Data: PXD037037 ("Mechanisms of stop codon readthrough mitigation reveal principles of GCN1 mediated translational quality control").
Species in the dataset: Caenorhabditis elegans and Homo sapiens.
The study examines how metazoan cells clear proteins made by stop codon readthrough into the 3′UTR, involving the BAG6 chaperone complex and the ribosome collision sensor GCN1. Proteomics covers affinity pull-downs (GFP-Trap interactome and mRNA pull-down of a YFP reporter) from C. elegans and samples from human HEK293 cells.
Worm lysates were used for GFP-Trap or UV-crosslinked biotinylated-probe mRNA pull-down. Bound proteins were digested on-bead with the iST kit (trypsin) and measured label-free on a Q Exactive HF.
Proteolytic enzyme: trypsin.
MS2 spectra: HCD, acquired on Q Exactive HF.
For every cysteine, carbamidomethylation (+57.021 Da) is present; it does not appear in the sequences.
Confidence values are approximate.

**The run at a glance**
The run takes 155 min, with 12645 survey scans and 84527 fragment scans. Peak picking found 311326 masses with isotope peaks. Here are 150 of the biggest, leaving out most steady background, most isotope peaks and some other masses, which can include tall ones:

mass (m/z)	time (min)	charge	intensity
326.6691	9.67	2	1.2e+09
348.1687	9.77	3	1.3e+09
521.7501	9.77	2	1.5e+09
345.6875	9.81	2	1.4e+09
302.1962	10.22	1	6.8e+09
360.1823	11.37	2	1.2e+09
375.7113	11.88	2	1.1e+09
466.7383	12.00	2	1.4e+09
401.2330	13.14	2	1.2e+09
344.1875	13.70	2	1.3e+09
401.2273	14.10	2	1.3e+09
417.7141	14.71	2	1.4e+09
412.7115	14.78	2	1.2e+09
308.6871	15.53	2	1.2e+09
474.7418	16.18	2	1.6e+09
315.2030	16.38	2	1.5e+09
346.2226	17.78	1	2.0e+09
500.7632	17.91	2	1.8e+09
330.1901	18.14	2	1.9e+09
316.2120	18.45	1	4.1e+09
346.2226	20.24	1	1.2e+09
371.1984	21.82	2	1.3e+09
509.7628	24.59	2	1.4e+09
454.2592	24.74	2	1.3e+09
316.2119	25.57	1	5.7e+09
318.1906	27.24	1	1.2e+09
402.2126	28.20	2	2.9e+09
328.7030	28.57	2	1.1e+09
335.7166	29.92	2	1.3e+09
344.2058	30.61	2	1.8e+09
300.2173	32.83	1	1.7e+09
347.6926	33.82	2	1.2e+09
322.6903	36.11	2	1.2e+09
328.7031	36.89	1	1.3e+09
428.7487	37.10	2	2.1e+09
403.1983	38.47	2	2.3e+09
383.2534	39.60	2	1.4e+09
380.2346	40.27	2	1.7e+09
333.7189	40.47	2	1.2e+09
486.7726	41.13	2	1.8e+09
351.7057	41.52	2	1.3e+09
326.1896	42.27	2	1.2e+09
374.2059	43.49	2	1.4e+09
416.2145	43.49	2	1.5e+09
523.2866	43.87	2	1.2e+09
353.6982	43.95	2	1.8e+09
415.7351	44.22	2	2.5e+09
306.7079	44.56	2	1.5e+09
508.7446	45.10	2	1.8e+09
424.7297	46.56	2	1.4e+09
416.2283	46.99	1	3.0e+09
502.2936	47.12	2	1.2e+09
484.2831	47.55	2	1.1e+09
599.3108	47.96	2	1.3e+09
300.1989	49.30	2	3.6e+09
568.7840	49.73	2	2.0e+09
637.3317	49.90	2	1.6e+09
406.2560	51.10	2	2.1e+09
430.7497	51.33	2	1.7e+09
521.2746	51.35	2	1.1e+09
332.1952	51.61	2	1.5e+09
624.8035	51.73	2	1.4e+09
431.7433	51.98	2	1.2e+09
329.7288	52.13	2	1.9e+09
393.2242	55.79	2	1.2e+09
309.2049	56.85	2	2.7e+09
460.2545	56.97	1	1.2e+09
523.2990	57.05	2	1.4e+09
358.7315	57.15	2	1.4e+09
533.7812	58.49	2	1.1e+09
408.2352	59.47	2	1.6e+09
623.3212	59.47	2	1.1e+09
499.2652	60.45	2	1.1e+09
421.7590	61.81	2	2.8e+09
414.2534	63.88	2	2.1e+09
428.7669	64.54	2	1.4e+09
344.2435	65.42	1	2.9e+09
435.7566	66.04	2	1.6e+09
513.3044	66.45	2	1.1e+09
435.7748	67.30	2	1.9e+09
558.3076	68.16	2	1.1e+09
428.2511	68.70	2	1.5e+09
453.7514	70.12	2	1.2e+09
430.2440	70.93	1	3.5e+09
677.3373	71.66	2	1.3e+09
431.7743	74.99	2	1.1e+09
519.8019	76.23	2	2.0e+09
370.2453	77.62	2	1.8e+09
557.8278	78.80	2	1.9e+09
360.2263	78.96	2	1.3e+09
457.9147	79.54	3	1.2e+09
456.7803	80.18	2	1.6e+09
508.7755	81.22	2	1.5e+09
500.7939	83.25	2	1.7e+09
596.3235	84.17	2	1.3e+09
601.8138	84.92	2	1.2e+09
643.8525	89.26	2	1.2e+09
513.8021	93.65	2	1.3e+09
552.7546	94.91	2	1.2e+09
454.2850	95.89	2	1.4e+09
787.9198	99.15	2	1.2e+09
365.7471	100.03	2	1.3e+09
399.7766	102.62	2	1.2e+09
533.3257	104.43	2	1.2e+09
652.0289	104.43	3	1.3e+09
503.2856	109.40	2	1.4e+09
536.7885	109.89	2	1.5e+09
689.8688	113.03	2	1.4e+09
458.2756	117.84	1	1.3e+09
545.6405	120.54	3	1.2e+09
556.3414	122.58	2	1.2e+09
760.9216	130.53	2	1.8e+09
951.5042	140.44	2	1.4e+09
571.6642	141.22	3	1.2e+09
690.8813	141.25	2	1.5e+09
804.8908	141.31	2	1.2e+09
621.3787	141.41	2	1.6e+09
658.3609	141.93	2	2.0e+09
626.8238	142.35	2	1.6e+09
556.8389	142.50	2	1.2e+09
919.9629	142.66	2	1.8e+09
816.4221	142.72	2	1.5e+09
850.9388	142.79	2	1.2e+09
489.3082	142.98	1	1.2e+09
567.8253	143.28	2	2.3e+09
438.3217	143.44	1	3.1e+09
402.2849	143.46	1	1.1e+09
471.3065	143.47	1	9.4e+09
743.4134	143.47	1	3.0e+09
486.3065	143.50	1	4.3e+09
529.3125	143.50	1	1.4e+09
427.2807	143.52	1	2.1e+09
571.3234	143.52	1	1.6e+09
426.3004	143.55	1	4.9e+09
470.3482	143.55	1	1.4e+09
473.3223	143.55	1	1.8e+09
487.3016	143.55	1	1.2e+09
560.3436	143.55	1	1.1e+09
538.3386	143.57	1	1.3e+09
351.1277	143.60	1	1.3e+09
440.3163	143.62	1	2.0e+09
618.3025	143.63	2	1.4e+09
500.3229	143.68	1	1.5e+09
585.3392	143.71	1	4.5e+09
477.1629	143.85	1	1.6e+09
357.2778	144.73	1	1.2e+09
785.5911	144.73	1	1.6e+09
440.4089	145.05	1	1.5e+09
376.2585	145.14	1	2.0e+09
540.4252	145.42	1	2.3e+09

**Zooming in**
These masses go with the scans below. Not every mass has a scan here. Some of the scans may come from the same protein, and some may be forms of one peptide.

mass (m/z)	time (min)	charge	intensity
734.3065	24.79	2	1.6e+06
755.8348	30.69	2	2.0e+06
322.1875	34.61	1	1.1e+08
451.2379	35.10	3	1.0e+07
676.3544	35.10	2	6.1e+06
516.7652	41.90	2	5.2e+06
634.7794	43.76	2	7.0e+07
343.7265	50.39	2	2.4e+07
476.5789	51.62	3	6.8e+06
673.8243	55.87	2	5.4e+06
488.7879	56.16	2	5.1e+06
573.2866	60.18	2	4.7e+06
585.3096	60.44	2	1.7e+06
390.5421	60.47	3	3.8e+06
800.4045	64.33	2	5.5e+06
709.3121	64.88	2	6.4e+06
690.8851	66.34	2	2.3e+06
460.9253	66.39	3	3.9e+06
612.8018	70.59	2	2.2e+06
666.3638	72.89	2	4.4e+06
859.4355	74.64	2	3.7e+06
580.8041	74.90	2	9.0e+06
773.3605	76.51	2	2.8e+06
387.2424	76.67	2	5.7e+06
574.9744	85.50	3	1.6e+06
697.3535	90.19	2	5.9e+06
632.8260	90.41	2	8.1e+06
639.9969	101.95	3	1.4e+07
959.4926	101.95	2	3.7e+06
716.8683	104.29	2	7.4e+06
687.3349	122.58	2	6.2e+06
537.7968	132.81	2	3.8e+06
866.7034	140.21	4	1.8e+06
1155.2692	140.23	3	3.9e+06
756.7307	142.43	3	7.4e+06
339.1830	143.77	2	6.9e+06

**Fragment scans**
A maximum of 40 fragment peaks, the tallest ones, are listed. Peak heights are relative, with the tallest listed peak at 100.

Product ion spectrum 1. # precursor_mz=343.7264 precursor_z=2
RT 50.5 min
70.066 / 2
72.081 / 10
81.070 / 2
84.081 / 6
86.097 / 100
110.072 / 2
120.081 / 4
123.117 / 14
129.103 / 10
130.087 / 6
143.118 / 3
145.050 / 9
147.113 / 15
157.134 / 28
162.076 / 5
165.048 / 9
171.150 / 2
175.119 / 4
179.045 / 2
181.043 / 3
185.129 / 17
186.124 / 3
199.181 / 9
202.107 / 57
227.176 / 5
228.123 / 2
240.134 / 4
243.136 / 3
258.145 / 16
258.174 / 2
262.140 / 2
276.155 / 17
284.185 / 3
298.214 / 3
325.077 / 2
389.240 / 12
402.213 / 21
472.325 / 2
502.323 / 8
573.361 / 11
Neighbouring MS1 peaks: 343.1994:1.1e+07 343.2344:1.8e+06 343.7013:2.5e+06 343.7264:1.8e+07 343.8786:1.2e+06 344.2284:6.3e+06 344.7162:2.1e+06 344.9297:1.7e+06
Peptide candidates: no confident match

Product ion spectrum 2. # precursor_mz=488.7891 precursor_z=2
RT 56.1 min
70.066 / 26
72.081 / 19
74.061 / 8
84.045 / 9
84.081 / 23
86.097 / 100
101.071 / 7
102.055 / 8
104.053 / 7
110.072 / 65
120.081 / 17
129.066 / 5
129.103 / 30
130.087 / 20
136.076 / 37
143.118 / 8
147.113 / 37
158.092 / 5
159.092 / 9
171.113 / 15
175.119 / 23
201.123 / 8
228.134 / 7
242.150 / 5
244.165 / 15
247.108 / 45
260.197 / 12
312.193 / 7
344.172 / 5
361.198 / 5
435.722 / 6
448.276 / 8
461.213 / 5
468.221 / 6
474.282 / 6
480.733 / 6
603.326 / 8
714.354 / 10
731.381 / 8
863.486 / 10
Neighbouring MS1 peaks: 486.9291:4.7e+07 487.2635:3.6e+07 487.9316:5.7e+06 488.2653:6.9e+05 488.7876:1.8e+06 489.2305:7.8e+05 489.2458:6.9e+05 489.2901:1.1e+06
Peptide candidates:
1) LGSSAISTIK 0.99
Ion assignments:
147.113: y1
260.197: y2
448.276: y4
863.486: y9
171.113: b2
129.103: y1-H2O
130.087: y1-NH3
143.118: a2
74.061: imm(T)
84.081: imm(K-NH3)
86.097: imm(L/I)

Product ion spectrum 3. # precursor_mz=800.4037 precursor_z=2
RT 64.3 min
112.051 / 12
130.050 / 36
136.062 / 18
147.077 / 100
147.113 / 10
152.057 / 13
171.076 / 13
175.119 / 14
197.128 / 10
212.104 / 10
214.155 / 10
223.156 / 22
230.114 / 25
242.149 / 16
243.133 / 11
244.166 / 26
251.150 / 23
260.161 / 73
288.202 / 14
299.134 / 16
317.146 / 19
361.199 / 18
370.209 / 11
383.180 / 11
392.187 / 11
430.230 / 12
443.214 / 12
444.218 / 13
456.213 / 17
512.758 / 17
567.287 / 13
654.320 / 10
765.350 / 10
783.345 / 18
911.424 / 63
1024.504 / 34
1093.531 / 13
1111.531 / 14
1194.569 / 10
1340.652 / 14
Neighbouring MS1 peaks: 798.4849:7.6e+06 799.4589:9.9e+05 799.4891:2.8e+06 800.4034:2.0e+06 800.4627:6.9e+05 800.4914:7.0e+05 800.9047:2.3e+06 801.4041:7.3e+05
Peptide candidates:
1) HIQSTSEQLSTQLQ 0.99
Ion assignments:
147.077: y1
260.161: y2
251.150: b2
567.287: b5
654.320: b6
392.187: b7++
911.424: b8
456.213: b8++
1024.504: b9
512.758: b9++
1111.531: b10
1340.652: b12
130.050: y1-NH3
242.149: y2-H2O
243.133: y2-NH3
370.209: y3-H2O
361.199: b3-H2O
765.350: b7-H2O
383.180: b7-H2O++
1093.531: b10-H2O
1194.569: b11-H2O
223.156: a2
212.104: int TQ-H2O
230.114: int TQ
299.134: int QST-H2O
317.146: int QST
430.230: int IQST

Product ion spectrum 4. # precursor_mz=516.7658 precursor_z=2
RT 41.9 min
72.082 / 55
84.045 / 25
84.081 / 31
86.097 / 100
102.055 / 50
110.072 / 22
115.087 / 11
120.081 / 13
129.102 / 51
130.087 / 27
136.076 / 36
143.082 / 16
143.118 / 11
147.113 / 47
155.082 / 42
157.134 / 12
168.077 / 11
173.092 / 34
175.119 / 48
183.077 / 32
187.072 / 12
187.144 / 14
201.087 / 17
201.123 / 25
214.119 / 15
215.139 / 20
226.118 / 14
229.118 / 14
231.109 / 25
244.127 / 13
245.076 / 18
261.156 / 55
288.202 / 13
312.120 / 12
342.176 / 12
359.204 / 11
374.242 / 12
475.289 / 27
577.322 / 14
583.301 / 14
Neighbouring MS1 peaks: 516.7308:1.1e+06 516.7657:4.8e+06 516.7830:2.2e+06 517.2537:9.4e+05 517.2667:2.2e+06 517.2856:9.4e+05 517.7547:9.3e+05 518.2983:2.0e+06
Peptide candidates:
1) EAEDITINK 0.99
Ion assignments:
147.113: y1
261.156: y2
374.242: y3
475.289: y4
201.087: b2
129.102: y1-H2O
130.087: y1-NH3
244.127: y2-NH3
183.077: b2-H2O
312.120: b3-H2O
102.055: a1
173.092: a2
187.144: int IT-CO
201.123: int DI-CO
215.139: int IT
229.118: int DI
245.076: int ED
84.045: imm(E-H2O)
84.081: imm(K-NH3)
86.097: imm(L/I)

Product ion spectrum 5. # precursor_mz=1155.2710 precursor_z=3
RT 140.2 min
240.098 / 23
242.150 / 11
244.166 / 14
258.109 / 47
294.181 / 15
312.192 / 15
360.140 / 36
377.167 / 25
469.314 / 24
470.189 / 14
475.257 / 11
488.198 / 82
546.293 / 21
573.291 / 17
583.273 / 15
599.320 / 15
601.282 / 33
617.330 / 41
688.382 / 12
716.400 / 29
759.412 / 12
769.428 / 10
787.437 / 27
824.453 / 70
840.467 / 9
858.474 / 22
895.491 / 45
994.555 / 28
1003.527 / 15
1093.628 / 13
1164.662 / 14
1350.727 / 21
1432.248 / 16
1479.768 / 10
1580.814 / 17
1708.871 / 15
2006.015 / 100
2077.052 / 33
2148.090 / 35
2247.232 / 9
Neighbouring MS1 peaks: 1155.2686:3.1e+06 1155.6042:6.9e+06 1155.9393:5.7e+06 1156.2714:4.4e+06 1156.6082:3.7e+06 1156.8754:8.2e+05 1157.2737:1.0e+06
Peptide candidates:
1) TEEQIPLTYAAVAAPTVQTEGEAVVAPEEPKPK 0.99
Ion assignments:
244.166: y2
469.314: y4
824.453: y7
895.491: y8
994.555: y9
1093.628: y10
1164.662: y11
1350.727: y13
1479.768: y14
1580.814: y15
1708.871: y16
1003.527: y19++
1432.248: y28++
360.140: b3
488.198: b4
601.282: b5
470.189: b4-H2O
583.273: b5-H2O
573.291: a5
240.098: int EQ-H2O
242.150: int QI
258.109: int EQ
294.181: int PLT-H2O
312.192: int PLT
475.257: int PLTY
546.293: int PLTYA
617.330: int PLTYAA

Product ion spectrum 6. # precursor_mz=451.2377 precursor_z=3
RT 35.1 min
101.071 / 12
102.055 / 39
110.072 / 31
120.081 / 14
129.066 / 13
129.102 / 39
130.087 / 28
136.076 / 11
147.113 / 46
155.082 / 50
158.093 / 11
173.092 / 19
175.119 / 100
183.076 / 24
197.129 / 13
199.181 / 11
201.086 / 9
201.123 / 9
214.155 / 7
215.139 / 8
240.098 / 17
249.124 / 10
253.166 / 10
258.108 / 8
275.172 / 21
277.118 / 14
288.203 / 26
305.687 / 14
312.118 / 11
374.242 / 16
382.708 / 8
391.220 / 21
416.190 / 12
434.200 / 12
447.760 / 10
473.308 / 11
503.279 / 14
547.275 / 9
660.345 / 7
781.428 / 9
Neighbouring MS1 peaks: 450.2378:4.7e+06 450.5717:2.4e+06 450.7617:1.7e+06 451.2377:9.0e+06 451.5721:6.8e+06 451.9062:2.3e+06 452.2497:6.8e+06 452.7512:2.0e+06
Peptide candidates:
1) EAEQLGNHVVGAK 0.99
Ion assignments:
147.113: y1
275.172: y3
374.242: y4
473.308: y5
305.687: y6++
781.428: y8
391.220: y8++
447.760: y9++
201.086: b2
129.102: y1-H2O
130.087: y1-NH3
201.123: y2-NH3
382.708: y8-NH3++
503.279: y10-NH3++
183.076: b2-H2O
312.118: b3-H2O
102.055: a1
173.092: a2
129.066: int GA
240.098: int EQ-H2O
258.108: int EQ
101.071: imm(Q)
110.072: imm(H)

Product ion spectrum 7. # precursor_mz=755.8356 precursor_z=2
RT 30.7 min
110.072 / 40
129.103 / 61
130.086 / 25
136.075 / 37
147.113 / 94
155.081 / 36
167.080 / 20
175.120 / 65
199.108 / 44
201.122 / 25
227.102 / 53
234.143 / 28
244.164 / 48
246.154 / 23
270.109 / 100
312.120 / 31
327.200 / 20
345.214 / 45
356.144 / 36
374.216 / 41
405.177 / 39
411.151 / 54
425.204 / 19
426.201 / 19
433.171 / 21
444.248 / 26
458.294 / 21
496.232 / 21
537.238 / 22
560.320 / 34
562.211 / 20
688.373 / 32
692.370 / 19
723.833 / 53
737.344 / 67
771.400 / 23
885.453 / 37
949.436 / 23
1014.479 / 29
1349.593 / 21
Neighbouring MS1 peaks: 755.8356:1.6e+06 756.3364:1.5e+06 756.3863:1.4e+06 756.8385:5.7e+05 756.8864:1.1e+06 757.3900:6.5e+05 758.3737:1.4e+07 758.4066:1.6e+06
Peptide candidates:
1) PGDYENM[Oxidation]QSVQAR 0.99
Ion assignments:
175.120: y1
246.154: y2
374.216: y3
560.320: y5
688.373: y6
949.436: y8
155.081: b2
270.109: b3
433.171: b4
562.211: b5
885.453: y8-CH4SO
405.177: a4
723.833: precursor-CH4SO++
136.075: imm(Y)

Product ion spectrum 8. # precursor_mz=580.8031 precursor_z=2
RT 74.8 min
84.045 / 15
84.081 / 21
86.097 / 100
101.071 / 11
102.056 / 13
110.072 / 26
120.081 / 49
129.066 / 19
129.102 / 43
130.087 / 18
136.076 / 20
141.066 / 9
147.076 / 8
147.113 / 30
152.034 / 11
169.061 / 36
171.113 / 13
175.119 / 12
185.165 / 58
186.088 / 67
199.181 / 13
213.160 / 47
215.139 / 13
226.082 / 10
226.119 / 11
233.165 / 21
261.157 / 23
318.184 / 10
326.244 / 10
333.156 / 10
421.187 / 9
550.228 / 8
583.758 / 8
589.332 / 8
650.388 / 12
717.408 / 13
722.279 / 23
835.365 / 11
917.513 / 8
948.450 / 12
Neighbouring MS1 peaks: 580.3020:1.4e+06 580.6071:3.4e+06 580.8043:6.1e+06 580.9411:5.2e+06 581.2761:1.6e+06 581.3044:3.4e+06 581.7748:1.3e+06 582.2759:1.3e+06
Peptide candidates:
1) IVLIGDEGCGK 0.99
Ion assignments:
147.113: y1
421.187: y4
550.228: y5
722.279: y7
835.365: y8
948.450: y9
213.160: b2
326.244: b3
129.102: y1-H2O
130.087: y1-NH3
185.165: a2
84.045: imm(E-H2O)
84.081: imm(K-NH3)
86.097: imm(L/I)
102.056: imm(E)

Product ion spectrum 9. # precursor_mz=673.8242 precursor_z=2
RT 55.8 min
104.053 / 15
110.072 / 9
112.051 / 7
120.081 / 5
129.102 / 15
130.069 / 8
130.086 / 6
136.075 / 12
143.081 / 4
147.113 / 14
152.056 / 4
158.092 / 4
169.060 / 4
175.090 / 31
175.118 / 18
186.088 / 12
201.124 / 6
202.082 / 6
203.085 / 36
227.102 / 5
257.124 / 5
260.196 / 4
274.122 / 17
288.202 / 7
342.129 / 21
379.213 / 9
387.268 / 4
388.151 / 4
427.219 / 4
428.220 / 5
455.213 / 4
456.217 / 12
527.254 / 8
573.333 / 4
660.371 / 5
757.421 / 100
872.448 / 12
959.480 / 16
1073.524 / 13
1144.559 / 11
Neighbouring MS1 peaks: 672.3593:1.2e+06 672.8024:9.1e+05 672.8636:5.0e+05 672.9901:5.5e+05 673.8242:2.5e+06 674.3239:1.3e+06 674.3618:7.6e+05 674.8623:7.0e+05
Peptide candidates:
1) MAANSDPSGELVR 0.99
Ion assignments:
175.118: y1
387.268: y3
573.333: y5
660.371: y6
757.421: y7
379.213: y7++
872.448: y8
959.480: y9
1073.524: y10
1144.559: y11
203.085: b2
274.122: b3
158.092: y1-NH3
175.090: a2
143.081: int AA
186.088: int AN
202.082: int NS
257.124: int AAN
104.053: imm(M)

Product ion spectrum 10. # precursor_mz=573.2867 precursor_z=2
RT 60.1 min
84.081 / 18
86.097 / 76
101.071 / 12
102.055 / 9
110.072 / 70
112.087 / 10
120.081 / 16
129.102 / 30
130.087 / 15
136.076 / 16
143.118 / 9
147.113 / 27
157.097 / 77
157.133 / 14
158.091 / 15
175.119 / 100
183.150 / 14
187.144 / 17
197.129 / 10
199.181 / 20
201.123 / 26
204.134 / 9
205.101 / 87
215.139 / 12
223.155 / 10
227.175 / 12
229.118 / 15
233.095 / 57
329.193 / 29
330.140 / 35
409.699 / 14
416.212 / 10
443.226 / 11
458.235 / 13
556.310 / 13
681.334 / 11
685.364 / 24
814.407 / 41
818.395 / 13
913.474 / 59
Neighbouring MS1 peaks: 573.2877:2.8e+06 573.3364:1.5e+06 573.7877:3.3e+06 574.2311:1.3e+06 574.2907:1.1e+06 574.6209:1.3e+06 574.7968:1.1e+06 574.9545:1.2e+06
Peptide candidates:
1) TMVENIEGPR 0.99
Ion assignments:
175.119: y1
329.193: y3
458.235: y4
685.364: y6
814.407: y7
913.474: y8
233.095: b2
158.091: y1-NH3
205.101: a2
201.123: int VE-CO
229.118: int VE
86.097: imm(L/I)
102.055: imm(E)
112.087: imm(R-NH3)

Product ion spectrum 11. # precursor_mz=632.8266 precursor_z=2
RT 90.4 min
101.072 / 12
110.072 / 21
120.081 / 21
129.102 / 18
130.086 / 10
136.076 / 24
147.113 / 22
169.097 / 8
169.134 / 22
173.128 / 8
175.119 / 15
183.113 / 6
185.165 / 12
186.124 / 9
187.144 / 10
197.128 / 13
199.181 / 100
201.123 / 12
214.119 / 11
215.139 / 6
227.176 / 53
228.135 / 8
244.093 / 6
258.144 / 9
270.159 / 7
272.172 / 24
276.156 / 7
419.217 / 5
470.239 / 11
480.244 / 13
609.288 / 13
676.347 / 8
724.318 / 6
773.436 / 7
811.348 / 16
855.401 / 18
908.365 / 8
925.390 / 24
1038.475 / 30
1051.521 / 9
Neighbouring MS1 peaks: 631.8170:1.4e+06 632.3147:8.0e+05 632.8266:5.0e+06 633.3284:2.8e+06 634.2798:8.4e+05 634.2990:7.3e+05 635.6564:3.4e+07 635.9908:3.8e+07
Peptide candidates:
1) LLLNSDEGFEK 0.99
Ion assignments:
147.113: y1
276.156: y2
480.244: y4
609.288: y5
724.318: y6
811.348: y7
925.390: y8
1038.475: y9
227.176: b2
129.102: y1-H2O
130.086: y1-NH3
258.144: y2-H2O
908.365: y8-NH3
199.181: a2
228.135: int LN
120.081: imm(F)

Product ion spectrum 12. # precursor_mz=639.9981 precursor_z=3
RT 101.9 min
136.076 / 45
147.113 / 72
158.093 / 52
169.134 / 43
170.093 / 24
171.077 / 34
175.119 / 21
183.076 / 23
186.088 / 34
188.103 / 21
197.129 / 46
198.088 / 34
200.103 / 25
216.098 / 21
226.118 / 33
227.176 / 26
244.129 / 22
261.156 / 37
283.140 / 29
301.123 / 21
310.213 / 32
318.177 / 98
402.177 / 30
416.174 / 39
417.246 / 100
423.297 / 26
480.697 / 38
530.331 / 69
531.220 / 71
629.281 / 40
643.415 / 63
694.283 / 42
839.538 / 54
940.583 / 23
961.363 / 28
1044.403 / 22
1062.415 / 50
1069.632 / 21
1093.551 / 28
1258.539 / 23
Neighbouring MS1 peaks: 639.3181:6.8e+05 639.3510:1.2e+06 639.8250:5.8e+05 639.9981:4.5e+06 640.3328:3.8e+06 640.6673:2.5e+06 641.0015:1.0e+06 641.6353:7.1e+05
Peptide candidates:
1) QSFGEYHETPVILVGNK 0.99
Ion assignments:
147.113: y1
261.156: y2
318.177: y3
417.246: y4
530.331: y5
643.415: y6
839.538: y8
940.583: y9
1069.632: y10
216.098: b2
244.129: y2-NH3
198.088: b2-H2O
402.177: b4-H2O
531.220: b5-H2O
694.283: b6-H2O
416.174: b7-H2O++
961.363: b8-NH3
480.697: b8-H2O++
1062.415: b9-NH3
1258.539: b11-NH3
629.281: b11-H2O++
188.103: a2
169.134: int PV-CO
197.129: int PV
227.176: int IL
310.213: int PVI
423.297: int PVIL
136.076: imm(Y)

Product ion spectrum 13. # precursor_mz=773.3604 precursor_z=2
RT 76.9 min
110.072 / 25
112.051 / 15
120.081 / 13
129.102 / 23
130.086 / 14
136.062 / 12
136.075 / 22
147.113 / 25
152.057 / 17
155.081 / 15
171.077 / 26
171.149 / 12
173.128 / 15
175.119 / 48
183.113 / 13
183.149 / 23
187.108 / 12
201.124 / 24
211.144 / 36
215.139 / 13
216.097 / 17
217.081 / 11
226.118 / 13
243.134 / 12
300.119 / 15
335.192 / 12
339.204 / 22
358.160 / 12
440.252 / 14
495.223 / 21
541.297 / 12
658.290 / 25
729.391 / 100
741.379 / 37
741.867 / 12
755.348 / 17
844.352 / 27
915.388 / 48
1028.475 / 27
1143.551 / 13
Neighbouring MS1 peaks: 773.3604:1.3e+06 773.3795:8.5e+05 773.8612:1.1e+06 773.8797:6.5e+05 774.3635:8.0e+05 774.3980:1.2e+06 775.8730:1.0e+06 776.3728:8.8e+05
Peptide candidates:
1) LSTSEIAADYCSTK 0.99
Ion assignments:
147.113: y1
335.192: y3
495.223: y4
658.290: y5
844.352: y7
915.388: y8
1028.475: y9
201.124: b2
129.102: y1-H2O
130.086: y1-NH3
183.113: b2-H2O
173.128: a2
136.075: imm(Y)

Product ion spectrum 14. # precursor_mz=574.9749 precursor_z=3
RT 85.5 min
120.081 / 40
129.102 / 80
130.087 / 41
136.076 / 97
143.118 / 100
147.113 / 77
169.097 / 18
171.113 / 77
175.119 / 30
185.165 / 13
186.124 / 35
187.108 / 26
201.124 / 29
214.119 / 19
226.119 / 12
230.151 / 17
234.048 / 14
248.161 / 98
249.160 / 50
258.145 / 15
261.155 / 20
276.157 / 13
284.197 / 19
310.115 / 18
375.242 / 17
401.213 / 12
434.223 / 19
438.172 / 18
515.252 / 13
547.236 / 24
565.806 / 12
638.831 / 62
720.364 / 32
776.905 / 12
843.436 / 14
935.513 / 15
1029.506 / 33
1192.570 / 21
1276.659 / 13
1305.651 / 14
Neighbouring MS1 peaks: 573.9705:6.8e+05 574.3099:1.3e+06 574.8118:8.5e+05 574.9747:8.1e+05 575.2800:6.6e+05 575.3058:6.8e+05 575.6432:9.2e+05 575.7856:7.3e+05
Peptide candidates:
1) AVIYPTRPLYDADTK 0.90
Ion assignments:
147.113: y1
248.161: y2
434.223: y4
1276.659: y11
638.831: y11++
720.364: y12++
776.905: y13++
171.113: b2
284.197: b3
129.102: y1-H2O
130.087: y1-NH3
230.151: y2-H2O
143.118: a2
136.076: imm(Y)

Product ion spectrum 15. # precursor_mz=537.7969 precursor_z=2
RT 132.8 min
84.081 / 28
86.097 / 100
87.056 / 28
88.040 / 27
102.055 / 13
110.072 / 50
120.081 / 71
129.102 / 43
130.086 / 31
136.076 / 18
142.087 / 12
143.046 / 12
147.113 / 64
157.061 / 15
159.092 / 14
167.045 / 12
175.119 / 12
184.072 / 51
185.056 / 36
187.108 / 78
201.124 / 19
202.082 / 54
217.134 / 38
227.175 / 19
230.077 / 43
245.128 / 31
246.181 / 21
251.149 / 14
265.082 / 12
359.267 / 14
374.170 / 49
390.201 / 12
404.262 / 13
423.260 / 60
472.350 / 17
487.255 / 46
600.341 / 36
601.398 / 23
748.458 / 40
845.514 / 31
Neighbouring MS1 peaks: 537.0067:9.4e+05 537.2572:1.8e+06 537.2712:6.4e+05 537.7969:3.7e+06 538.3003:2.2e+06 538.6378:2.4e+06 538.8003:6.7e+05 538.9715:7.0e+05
Peptide candidates:
1) NDPFELLVK 0.99
Ion assignments:
147.113: y1
246.181: y2
359.267: y3
472.350: y4
601.398: y5
748.458: y6
845.514: y7
423.260: y7++
230.077: b2
129.102: y1-H2O
130.086: y1-NH3
87.056: a1
202.082: a2
217.134: int PF-CO
227.175: int LL
245.128: int PF
374.170: int PFE
390.201: int FEL
487.255: int PFEL
600.341: int PFELL
84.081: imm(K-NH3)
86.097: imm(L/I)
88.040: imm(D)
102.055: imm(E)
120.081: imm(F)

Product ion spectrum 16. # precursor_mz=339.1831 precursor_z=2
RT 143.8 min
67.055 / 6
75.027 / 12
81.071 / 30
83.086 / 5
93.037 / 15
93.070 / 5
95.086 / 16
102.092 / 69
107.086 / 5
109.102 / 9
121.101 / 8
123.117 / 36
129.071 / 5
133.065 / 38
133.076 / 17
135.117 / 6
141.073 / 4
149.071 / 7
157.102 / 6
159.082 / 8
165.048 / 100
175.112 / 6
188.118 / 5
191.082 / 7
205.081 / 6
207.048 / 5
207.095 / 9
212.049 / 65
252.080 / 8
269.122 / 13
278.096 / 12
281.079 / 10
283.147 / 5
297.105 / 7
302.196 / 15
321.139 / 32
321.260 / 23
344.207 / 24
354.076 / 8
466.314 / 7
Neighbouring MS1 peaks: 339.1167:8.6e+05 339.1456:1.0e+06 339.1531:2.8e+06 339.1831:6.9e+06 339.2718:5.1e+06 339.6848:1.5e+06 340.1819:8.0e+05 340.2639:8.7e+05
Peptide candidates: unassigned

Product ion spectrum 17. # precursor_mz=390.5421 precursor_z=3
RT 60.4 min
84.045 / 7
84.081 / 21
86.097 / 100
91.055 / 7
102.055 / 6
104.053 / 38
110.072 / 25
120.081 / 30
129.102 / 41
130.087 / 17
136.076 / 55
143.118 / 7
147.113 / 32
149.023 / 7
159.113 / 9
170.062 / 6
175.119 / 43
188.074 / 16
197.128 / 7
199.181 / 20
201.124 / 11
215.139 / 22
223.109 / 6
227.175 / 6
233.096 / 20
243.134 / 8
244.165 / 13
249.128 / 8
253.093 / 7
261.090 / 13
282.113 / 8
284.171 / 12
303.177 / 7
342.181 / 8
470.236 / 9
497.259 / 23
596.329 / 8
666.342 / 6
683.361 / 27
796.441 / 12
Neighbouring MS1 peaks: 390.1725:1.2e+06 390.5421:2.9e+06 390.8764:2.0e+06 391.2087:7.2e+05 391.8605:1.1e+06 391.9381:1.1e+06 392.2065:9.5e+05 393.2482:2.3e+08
Peptide candidates:
1) MEILSVGHQR 0.99
Ion assignments:
175.119: y1
303.177: y2
497.259: y4
249.128: y4++
596.329: y5
683.361: y6
342.181: y6++
796.441: y7
261.090: b2
666.342: y6-NH3
233.096: a2
199.181: int IL-CO
201.124: int LS
215.139: int EI-CO
227.175: int IL
243.134: int EI
84.045: imm(E-H2O)
86.097: imm(L/I)
102.055: imm(E)
104.053: imm(M)
110.072: imm(H)

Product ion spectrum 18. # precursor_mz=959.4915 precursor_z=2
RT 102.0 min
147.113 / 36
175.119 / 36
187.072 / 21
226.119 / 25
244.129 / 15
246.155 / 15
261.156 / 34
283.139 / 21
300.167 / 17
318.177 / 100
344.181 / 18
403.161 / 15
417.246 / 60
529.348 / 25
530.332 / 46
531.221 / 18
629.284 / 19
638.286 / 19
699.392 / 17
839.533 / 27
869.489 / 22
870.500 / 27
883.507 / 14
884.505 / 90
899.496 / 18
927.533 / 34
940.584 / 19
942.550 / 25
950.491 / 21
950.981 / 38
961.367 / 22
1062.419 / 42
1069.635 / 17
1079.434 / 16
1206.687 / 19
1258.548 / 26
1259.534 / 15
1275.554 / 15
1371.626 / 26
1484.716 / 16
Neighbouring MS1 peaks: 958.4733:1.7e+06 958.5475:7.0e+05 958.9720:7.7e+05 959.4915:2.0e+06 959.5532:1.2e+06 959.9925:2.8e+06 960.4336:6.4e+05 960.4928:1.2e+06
Same neutral mass as scan 12, in a different charge state and at about the same time. Recurring here: that scan's y1, y2, y3, y4, y5, y8, y9 and y10.
Peptide candidates:
1) QSFGEYHETPVILVGNK 0.99
Ion assignments:
147.113: y1
261.156: y2
318.177: y3
417.246: y4
530.332: y5
839.533: y8
940.584: y9
1069.635: y10
1206.687: y11
1079.434: b9
1275.554: b11
638.286: b11++
244.129: y2-NH3
300.167: y3-H2O
403.161: b4-NH3
531.221: b5-H2O
961.367: b8-NH3
1062.419: b9-NH3
1258.548: b11-NH3
629.284: b11-H2O++
1371.626: b12-NH3
1484.716: b13-NH3
950.491: precursor-H2O++
950.981: precursor-NH3++
187.072: int GE

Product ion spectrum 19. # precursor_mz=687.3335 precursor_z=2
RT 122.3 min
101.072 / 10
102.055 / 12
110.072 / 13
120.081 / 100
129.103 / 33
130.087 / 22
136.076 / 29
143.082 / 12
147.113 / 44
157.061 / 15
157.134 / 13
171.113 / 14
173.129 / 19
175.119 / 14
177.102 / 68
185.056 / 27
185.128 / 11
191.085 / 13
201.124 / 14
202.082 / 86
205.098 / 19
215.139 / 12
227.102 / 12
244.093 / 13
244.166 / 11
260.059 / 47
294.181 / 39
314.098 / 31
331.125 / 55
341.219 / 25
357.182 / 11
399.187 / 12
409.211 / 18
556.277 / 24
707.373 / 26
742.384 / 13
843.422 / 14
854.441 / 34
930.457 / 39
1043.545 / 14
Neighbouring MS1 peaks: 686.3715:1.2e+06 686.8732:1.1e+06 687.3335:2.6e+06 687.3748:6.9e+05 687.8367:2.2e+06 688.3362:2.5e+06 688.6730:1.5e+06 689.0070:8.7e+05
Peptide candidates:
1) SNELSTSVFDFK 0.99
Ion assignments:
147.113: y1
294.181: y2
409.211: y3
556.277: y4
742.384: y6
843.422: y7
930.457: y8
1043.545: y9
202.082: b2
331.125: b3
129.103: y1-H2O
130.087: y1-NH3
185.056: b2-NH3
314.098: b3-NH3
173.129: int LS-CO
201.124: int LS
244.093: int NE
102.055: imm(E)
120.081: imm(F)

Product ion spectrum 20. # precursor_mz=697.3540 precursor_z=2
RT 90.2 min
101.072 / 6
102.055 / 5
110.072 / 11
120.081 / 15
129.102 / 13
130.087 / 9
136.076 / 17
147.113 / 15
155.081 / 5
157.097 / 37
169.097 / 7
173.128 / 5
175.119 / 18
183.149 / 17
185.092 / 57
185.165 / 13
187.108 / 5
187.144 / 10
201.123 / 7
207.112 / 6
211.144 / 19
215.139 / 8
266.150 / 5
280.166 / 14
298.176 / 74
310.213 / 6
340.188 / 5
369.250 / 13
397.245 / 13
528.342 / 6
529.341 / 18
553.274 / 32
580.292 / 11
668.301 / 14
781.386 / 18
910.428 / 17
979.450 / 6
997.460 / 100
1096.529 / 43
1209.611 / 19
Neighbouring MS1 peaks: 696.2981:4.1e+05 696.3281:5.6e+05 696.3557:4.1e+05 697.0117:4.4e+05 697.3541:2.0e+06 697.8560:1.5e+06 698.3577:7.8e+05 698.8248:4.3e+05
Peptide candidates:
1) SPLVSEIDQSYR 0.99
Ion assignments:
175.119: y1
553.274: y4
668.301: y5
781.386: y6
910.428: y7
997.460: y8
1096.529: y9
1209.611: y10
185.092: b2
298.176: b3
397.245: b4
979.450: y8-H2O
280.166: b3-H2O
157.097: a2
369.250: a4
169.097: int VS-H2O
183.149: int PL-CO
187.108: int VS
211.144: int PL
310.213: int PLV
101.072: imm(Q)
102.055: imm(E)
136.076: imm(Y)

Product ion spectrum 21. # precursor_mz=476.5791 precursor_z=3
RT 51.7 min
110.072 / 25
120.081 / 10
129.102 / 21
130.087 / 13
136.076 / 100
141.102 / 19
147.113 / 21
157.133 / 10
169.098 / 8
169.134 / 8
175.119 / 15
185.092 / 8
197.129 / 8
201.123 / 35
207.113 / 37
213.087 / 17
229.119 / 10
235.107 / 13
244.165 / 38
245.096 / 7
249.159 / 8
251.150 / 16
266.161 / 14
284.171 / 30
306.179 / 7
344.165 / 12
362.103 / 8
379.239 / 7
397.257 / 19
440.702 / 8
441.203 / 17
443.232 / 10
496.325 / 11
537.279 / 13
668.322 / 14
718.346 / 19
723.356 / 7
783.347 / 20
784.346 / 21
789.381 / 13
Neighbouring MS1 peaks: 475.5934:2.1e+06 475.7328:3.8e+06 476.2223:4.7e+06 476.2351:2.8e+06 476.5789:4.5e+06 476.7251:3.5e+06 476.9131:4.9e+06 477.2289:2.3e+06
Peptide candidates:
1) M[Oxidation]PVVTSDDAVIHK 0.99
Ion assignments:
147.113: y1
284.171: y2
397.257: y3
496.325: y4
245.096: b2
344.165: b3
443.232: b4
129.102: y1-H2O
130.087: y1-NH3
266.161: y2-H2O
110.072: imm(H)

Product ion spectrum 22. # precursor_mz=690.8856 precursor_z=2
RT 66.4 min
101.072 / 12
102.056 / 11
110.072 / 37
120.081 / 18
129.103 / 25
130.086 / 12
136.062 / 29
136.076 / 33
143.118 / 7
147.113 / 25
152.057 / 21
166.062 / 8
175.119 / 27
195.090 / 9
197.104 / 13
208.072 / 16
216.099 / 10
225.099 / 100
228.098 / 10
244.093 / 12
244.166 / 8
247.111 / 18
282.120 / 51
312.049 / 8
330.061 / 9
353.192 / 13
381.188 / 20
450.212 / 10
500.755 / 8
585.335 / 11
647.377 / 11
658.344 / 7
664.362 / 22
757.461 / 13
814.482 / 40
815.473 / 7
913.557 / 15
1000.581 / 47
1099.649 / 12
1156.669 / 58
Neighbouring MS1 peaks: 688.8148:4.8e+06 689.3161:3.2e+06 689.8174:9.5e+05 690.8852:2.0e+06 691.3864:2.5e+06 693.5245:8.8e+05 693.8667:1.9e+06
Peptide candidates:
1) SHGVSVGPIVATTR 0.99
Ion assignments:
175.119: y1
757.461: y7
814.482: y8
913.557: y9
1000.581: y10
1099.649: y11
1156.669: y12
647.377: y13++
225.099: b2
282.120: b3
381.188: b4
450.212: b5-H2O
197.104: a2
353.192: a4
195.090: int HG
110.072: imm(H)

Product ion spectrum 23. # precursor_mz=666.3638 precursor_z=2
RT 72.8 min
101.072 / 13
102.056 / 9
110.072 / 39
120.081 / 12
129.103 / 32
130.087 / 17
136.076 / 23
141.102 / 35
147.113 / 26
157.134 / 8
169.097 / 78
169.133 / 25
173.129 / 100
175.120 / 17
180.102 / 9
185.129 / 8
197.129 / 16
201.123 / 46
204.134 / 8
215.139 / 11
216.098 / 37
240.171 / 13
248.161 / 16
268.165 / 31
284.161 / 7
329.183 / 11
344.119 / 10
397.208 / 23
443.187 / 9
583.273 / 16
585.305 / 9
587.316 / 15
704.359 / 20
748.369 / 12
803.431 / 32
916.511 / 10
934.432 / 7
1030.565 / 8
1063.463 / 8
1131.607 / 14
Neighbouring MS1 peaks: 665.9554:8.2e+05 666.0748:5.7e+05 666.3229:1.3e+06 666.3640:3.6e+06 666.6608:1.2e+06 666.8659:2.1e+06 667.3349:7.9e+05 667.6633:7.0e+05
Peptide candidates:
1) TVTNIVNNDITK 0.99
Ion assignments:
147.113: y1
248.161: y2
704.359: y6
803.431: y7
916.511: y8
1030.565: y9
1131.607: y10
201.123: b2
129.103: y1-H2O
130.087: y1-NH3
284.161: b3-H2O
173.129: a2
329.183: int TNI
344.119: int NND
443.187: int VNND

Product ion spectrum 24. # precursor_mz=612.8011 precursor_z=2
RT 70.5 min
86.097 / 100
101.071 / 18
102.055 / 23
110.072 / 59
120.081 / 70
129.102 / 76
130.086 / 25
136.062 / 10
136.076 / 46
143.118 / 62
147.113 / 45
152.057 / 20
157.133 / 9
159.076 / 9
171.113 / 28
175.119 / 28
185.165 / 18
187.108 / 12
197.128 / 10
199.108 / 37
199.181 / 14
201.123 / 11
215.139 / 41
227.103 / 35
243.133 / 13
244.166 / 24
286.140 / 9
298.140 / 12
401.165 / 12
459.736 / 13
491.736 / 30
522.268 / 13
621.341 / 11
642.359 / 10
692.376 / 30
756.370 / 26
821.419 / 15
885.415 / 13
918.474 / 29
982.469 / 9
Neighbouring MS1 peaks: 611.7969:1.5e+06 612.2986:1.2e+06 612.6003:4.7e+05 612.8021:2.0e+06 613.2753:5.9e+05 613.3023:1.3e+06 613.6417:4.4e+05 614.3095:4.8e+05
Peptide candidates:
1) LEPEAYSLM[Oxidation]R 0.85
Ion assignments:
175.119: y1
522.268: y4
756.370: y6
885.415: y7
982.469: y8
491.736: y8++
243.133: b2
692.376: y6-CH4SO
821.419: y7-CH4SO
459.736: y8-CH4SO++
215.139: a2
298.140: int PEA
86.097: imm(L/I)
102.055: imm(E)
136.076: imm(Y)

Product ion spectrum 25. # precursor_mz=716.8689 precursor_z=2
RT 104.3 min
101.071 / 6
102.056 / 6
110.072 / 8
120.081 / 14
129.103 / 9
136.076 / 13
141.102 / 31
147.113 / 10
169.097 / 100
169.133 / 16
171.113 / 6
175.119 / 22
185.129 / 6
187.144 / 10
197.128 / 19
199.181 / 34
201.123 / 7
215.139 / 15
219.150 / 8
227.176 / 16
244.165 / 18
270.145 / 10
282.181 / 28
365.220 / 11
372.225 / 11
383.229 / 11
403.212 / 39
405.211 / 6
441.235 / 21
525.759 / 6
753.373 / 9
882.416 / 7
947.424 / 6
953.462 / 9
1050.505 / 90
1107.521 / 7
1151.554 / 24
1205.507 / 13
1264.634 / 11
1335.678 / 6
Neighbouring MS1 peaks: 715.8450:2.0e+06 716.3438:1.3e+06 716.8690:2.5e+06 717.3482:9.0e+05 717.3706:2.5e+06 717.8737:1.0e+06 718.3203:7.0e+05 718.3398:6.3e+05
Peptide candidates:
1) PAITPAEINYMGR 0.99
Ion assignments:
175.119: y1
753.373: y6
882.416: y7
1050.505: y9
525.759: y9++
1151.554: y10
1264.634: y11
1335.678: y12
169.097: b2
282.181: b3
383.229: b4
365.220: b4-H2O
141.102: a2
185.129: int AI
187.144: int IT-CO
197.128: int IT-H2O
215.139: int IT
270.145: int TPA
102.056: imm(E)
136.076: imm(Y)

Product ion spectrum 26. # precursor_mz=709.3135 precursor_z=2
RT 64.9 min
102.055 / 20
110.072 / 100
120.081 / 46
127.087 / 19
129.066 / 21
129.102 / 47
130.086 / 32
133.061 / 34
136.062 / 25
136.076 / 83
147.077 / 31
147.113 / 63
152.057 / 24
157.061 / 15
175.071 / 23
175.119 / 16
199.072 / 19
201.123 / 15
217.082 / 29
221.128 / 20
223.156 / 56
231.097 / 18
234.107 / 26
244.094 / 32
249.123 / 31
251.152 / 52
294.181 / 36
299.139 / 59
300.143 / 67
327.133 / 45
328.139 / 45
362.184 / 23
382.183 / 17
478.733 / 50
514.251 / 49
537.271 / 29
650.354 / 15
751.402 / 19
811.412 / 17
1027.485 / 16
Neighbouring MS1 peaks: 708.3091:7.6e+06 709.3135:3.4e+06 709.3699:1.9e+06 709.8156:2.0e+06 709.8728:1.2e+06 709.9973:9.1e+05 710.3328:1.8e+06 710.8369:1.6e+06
Peptide candidates:
1) SSSEEM[Oxidation]TLNEFK 0.99
Ion assignments:
147.113: y1
294.181: y2
537.271: y4
650.354: y5
751.402: y6
1027.485: y8
514.251: y8++
175.071: b2
129.102: y1-H2O
130.086: y1-NH3
157.061: b2-H2O
244.094: b3-H2O
147.077: a2
234.107: a3
102.055: imm(E)
120.081: imm(F)

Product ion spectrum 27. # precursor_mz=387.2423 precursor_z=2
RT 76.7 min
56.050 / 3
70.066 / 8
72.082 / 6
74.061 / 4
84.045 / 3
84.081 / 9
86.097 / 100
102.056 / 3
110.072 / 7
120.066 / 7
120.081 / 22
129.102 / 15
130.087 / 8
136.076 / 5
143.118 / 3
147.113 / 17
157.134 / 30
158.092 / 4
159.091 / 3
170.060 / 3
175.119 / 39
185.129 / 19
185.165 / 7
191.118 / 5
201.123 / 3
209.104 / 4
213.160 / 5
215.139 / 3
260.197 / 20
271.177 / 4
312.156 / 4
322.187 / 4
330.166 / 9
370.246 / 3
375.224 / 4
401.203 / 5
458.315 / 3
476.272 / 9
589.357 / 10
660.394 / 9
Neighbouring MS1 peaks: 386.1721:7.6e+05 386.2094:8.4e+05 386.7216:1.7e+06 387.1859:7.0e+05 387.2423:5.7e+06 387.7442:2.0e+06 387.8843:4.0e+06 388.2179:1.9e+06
Peptide candidates:
1) LAITDLK 0.98
Ion assignments:
147.113: y1
260.197: y2
375.224: y3
476.272: y4
589.357: y5
660.394: y6
185.129: b2
129.102: y1-H2O
130.087: y1-NH3
322.187: y6-NH3++
157.134: a2
215.139: int IT
312.156: int ITD-H2O
330.166: int ITD
401.203: int AITD
74.061: imm(T)
84.081: imm(K-NH3)
86.097: imm(L/I)

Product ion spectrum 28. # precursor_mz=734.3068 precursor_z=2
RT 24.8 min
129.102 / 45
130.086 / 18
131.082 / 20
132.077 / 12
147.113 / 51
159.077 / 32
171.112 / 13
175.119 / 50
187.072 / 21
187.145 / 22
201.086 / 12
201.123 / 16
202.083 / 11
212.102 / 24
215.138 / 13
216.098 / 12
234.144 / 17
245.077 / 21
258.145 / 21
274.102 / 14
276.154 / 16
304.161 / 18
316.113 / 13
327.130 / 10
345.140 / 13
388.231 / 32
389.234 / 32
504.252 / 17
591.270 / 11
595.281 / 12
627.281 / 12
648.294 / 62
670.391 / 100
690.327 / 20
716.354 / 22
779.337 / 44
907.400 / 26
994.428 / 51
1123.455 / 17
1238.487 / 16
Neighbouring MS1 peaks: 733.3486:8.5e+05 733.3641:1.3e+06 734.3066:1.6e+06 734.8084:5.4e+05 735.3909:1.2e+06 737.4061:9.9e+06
Peptide candidates:
1) ASADESQMGSAEER 0.99
Ion assignments:
175.119: y1
304.161: y2
591.270: y5
648.294: y6
779.337: y7
907.400: y8
994.428: y9
1123.455: y10
1238.487: y11
159.077: b2
345.140: b4
212.102: b3-H2O
327.130: b4-H2O
131.082: a2
216.098: int GSA
274.102: int SAD
316.113: int ADE

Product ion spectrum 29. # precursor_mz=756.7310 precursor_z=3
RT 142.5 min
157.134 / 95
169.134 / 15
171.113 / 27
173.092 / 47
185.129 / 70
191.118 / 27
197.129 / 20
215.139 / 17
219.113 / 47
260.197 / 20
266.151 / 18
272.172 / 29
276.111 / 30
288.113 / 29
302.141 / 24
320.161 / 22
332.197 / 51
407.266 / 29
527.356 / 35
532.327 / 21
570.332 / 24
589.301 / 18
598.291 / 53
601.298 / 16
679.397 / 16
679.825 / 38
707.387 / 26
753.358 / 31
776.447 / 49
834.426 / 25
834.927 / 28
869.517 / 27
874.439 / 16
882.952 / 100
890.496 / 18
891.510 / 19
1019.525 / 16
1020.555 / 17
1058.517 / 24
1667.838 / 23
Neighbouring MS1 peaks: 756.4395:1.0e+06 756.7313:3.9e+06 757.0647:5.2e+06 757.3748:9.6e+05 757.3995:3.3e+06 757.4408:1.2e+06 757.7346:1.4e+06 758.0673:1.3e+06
Peptide candidates:
1) AIFATPPASTYQEALHYFLK 0.99
Ion assignments:
260.197: y2
407.266: y3
570.332: y4
707.387: y5
891.510: y7
1020.555: y8
1667.838: y14
834.426: y14++
882.952: y15++
185.129: b2
332.197: b3
874.439: y15-NH3++
157.134: a2
173.092: int AT
191.118: int FA-CO
219.113: int FA
266.151: int PPA
320.161: int FAT
834.927: y14++ iso1

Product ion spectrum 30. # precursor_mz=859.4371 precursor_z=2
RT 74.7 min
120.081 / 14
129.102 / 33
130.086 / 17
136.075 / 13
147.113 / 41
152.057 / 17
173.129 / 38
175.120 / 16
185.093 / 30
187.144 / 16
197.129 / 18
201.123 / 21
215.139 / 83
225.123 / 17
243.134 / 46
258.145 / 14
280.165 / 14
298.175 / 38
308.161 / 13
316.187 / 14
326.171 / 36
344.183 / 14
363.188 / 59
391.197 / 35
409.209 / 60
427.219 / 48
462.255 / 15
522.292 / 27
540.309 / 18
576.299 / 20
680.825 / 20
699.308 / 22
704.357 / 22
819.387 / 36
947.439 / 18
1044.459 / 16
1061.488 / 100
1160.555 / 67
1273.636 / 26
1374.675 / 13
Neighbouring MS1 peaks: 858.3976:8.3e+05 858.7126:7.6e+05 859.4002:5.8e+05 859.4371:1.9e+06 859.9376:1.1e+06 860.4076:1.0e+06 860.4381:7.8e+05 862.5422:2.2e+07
Peptide candidates:
1) ELTTLVNQDQNVSEK 0.99
Ion assignments:
147.113: y1
363.188: y3
462.255: y4
576.299: y5
704.357: y6
819.387: y7
947.439: y8
1061.488: y9
1160.555: y10
1273.636: y11
1374.675: y12
243.134: b2
344.183: b3
129.102: y1-H2O
130.086: y1-NH3
258.145: y2-H2O
1044.459: y9-NH3
225.123: b2-H2O
326.171: b3-H2O
427.219: b4-H2O
540.309: b5-H2O
215.139: a2
316.187: a3

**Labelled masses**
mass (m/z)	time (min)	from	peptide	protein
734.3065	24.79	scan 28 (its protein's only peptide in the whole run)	ASADESQMGSAEER	C53D6.10 (rests on one peptide)
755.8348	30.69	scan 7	PGDYENM[Oxidation]QSVQAR	syf-1
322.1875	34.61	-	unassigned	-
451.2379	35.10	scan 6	EAEQLGNHVVGAK	clec-79
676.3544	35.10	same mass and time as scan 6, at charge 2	EAEQLGNHVVGAK	clec-79
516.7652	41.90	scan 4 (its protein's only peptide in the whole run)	EAEDITINK	Transmembrane protein 53 (Q22750) (rests on one peptide)
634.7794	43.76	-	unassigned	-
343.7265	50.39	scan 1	unassigned	-
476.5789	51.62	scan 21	M[Oxidation]PVVTSDDAVIHK	Regulator of microtubule dynamics protein 1 (O62216)
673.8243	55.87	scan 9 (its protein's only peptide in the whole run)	MAANSDPSGELVR	RAD50-interacting protein 1 (E1B6W2) (rests on one peptide)
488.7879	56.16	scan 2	LGSSAISTIK	plin-1
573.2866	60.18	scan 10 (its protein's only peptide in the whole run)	TMVENIEGPR	C49F5.3 (rests on one peptide)
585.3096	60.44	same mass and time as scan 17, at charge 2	MEILSVGHQR	rcs-1
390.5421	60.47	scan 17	MEILSVGHQR	rcs-1
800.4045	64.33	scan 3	HIQSTSEQLSTQLQ	plin-1
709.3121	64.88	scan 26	SSSEEM[Oxidation]TLNEFK	cox-15
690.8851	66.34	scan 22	SHGVSVGPIVATTR	emr-1
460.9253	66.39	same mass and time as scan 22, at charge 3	SHGVSVGPIVATTR	emr-1
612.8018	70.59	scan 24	LEPEAYSLM[Oxidation]R	a variant or close relative of clec-79
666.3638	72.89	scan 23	TVTNIVNNDITK	rcs-1
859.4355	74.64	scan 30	ELTTLVNQDQNVSEK	syf-1
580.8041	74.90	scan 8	IVLIGDEGCGK	miro-1
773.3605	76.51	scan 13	LSTSEIAADYCSTK	spd-5
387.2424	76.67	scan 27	LAITDLK	Ubiquitin carboxyl-terminal hydrolase 47 (Q22240)
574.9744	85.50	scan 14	AVIYPTRPLYDADTK	miro-1
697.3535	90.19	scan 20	SPLVSEIDQSYR	clec-79
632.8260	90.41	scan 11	LLLNSDEGFEK	clec-79
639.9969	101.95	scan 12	QSFGEYHETPVILVGNK	miro-1
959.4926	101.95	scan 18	QSFGEYHETPVILVGNK	miro-1
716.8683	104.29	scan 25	PAITPAEINYMGR	clec-79
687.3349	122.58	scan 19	SNELSTSVFDFK	plin-1
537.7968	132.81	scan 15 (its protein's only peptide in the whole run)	NDPFELLVK	ekl-6 (rests on one peptide)
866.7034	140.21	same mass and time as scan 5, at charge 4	TEEQIPLTYAAVAAPTVQTEGEAVVAPEEPKPK	cav-1
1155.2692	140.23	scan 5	TEEQIPLTYAAVAAPTVQTEGEAVVAPEEPKPK	cav-1
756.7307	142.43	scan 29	AIFATPPASTYQEALHYFLK	Regulator of microtubule dynamics protein 1 (O62216)
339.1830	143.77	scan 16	unassigned	-

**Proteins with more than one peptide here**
- Scans 2, 3 and 19: 3 peptides of Perilipin-1 homolog (plin-1, A8WHP8). These scans cover residues 145-154, 275-286 and 307-320 of its 418 residues.
- Scans 6, 11, 20, 24 and 25: 5 peptides of C-type lectin domain-containing protein (clec-79, Q20528) or of its close relatives.
- Scans 7 and 30: 2 peptides of Pre-mRNA-splicing factor SYF1 (syf-1, P91175). These scans cover residues 206-220 and 471-483 of its 855 residues.
- Scans 8, 12, 14 and 18: 3 peptides of Mitochondrial Rho GTPase 1 (miro-1, Q94263). These scans cover residues 12-22, 108-124 and 169-183 of its 625 residues.
- Scans 17 and 23: 2 peptides of RING-type domain-containing protein (rcs-1, A8WFJ8). These scans cover residues 52-63 and 229-238 of its 302 residues.
- Scans 21 and 29: 2 peptides of Regulator of microtubule dynamics protein 1 (CELE_F33H2.6, O62216). These scans cover residues 214-233 and 272-284 of its 301 residues.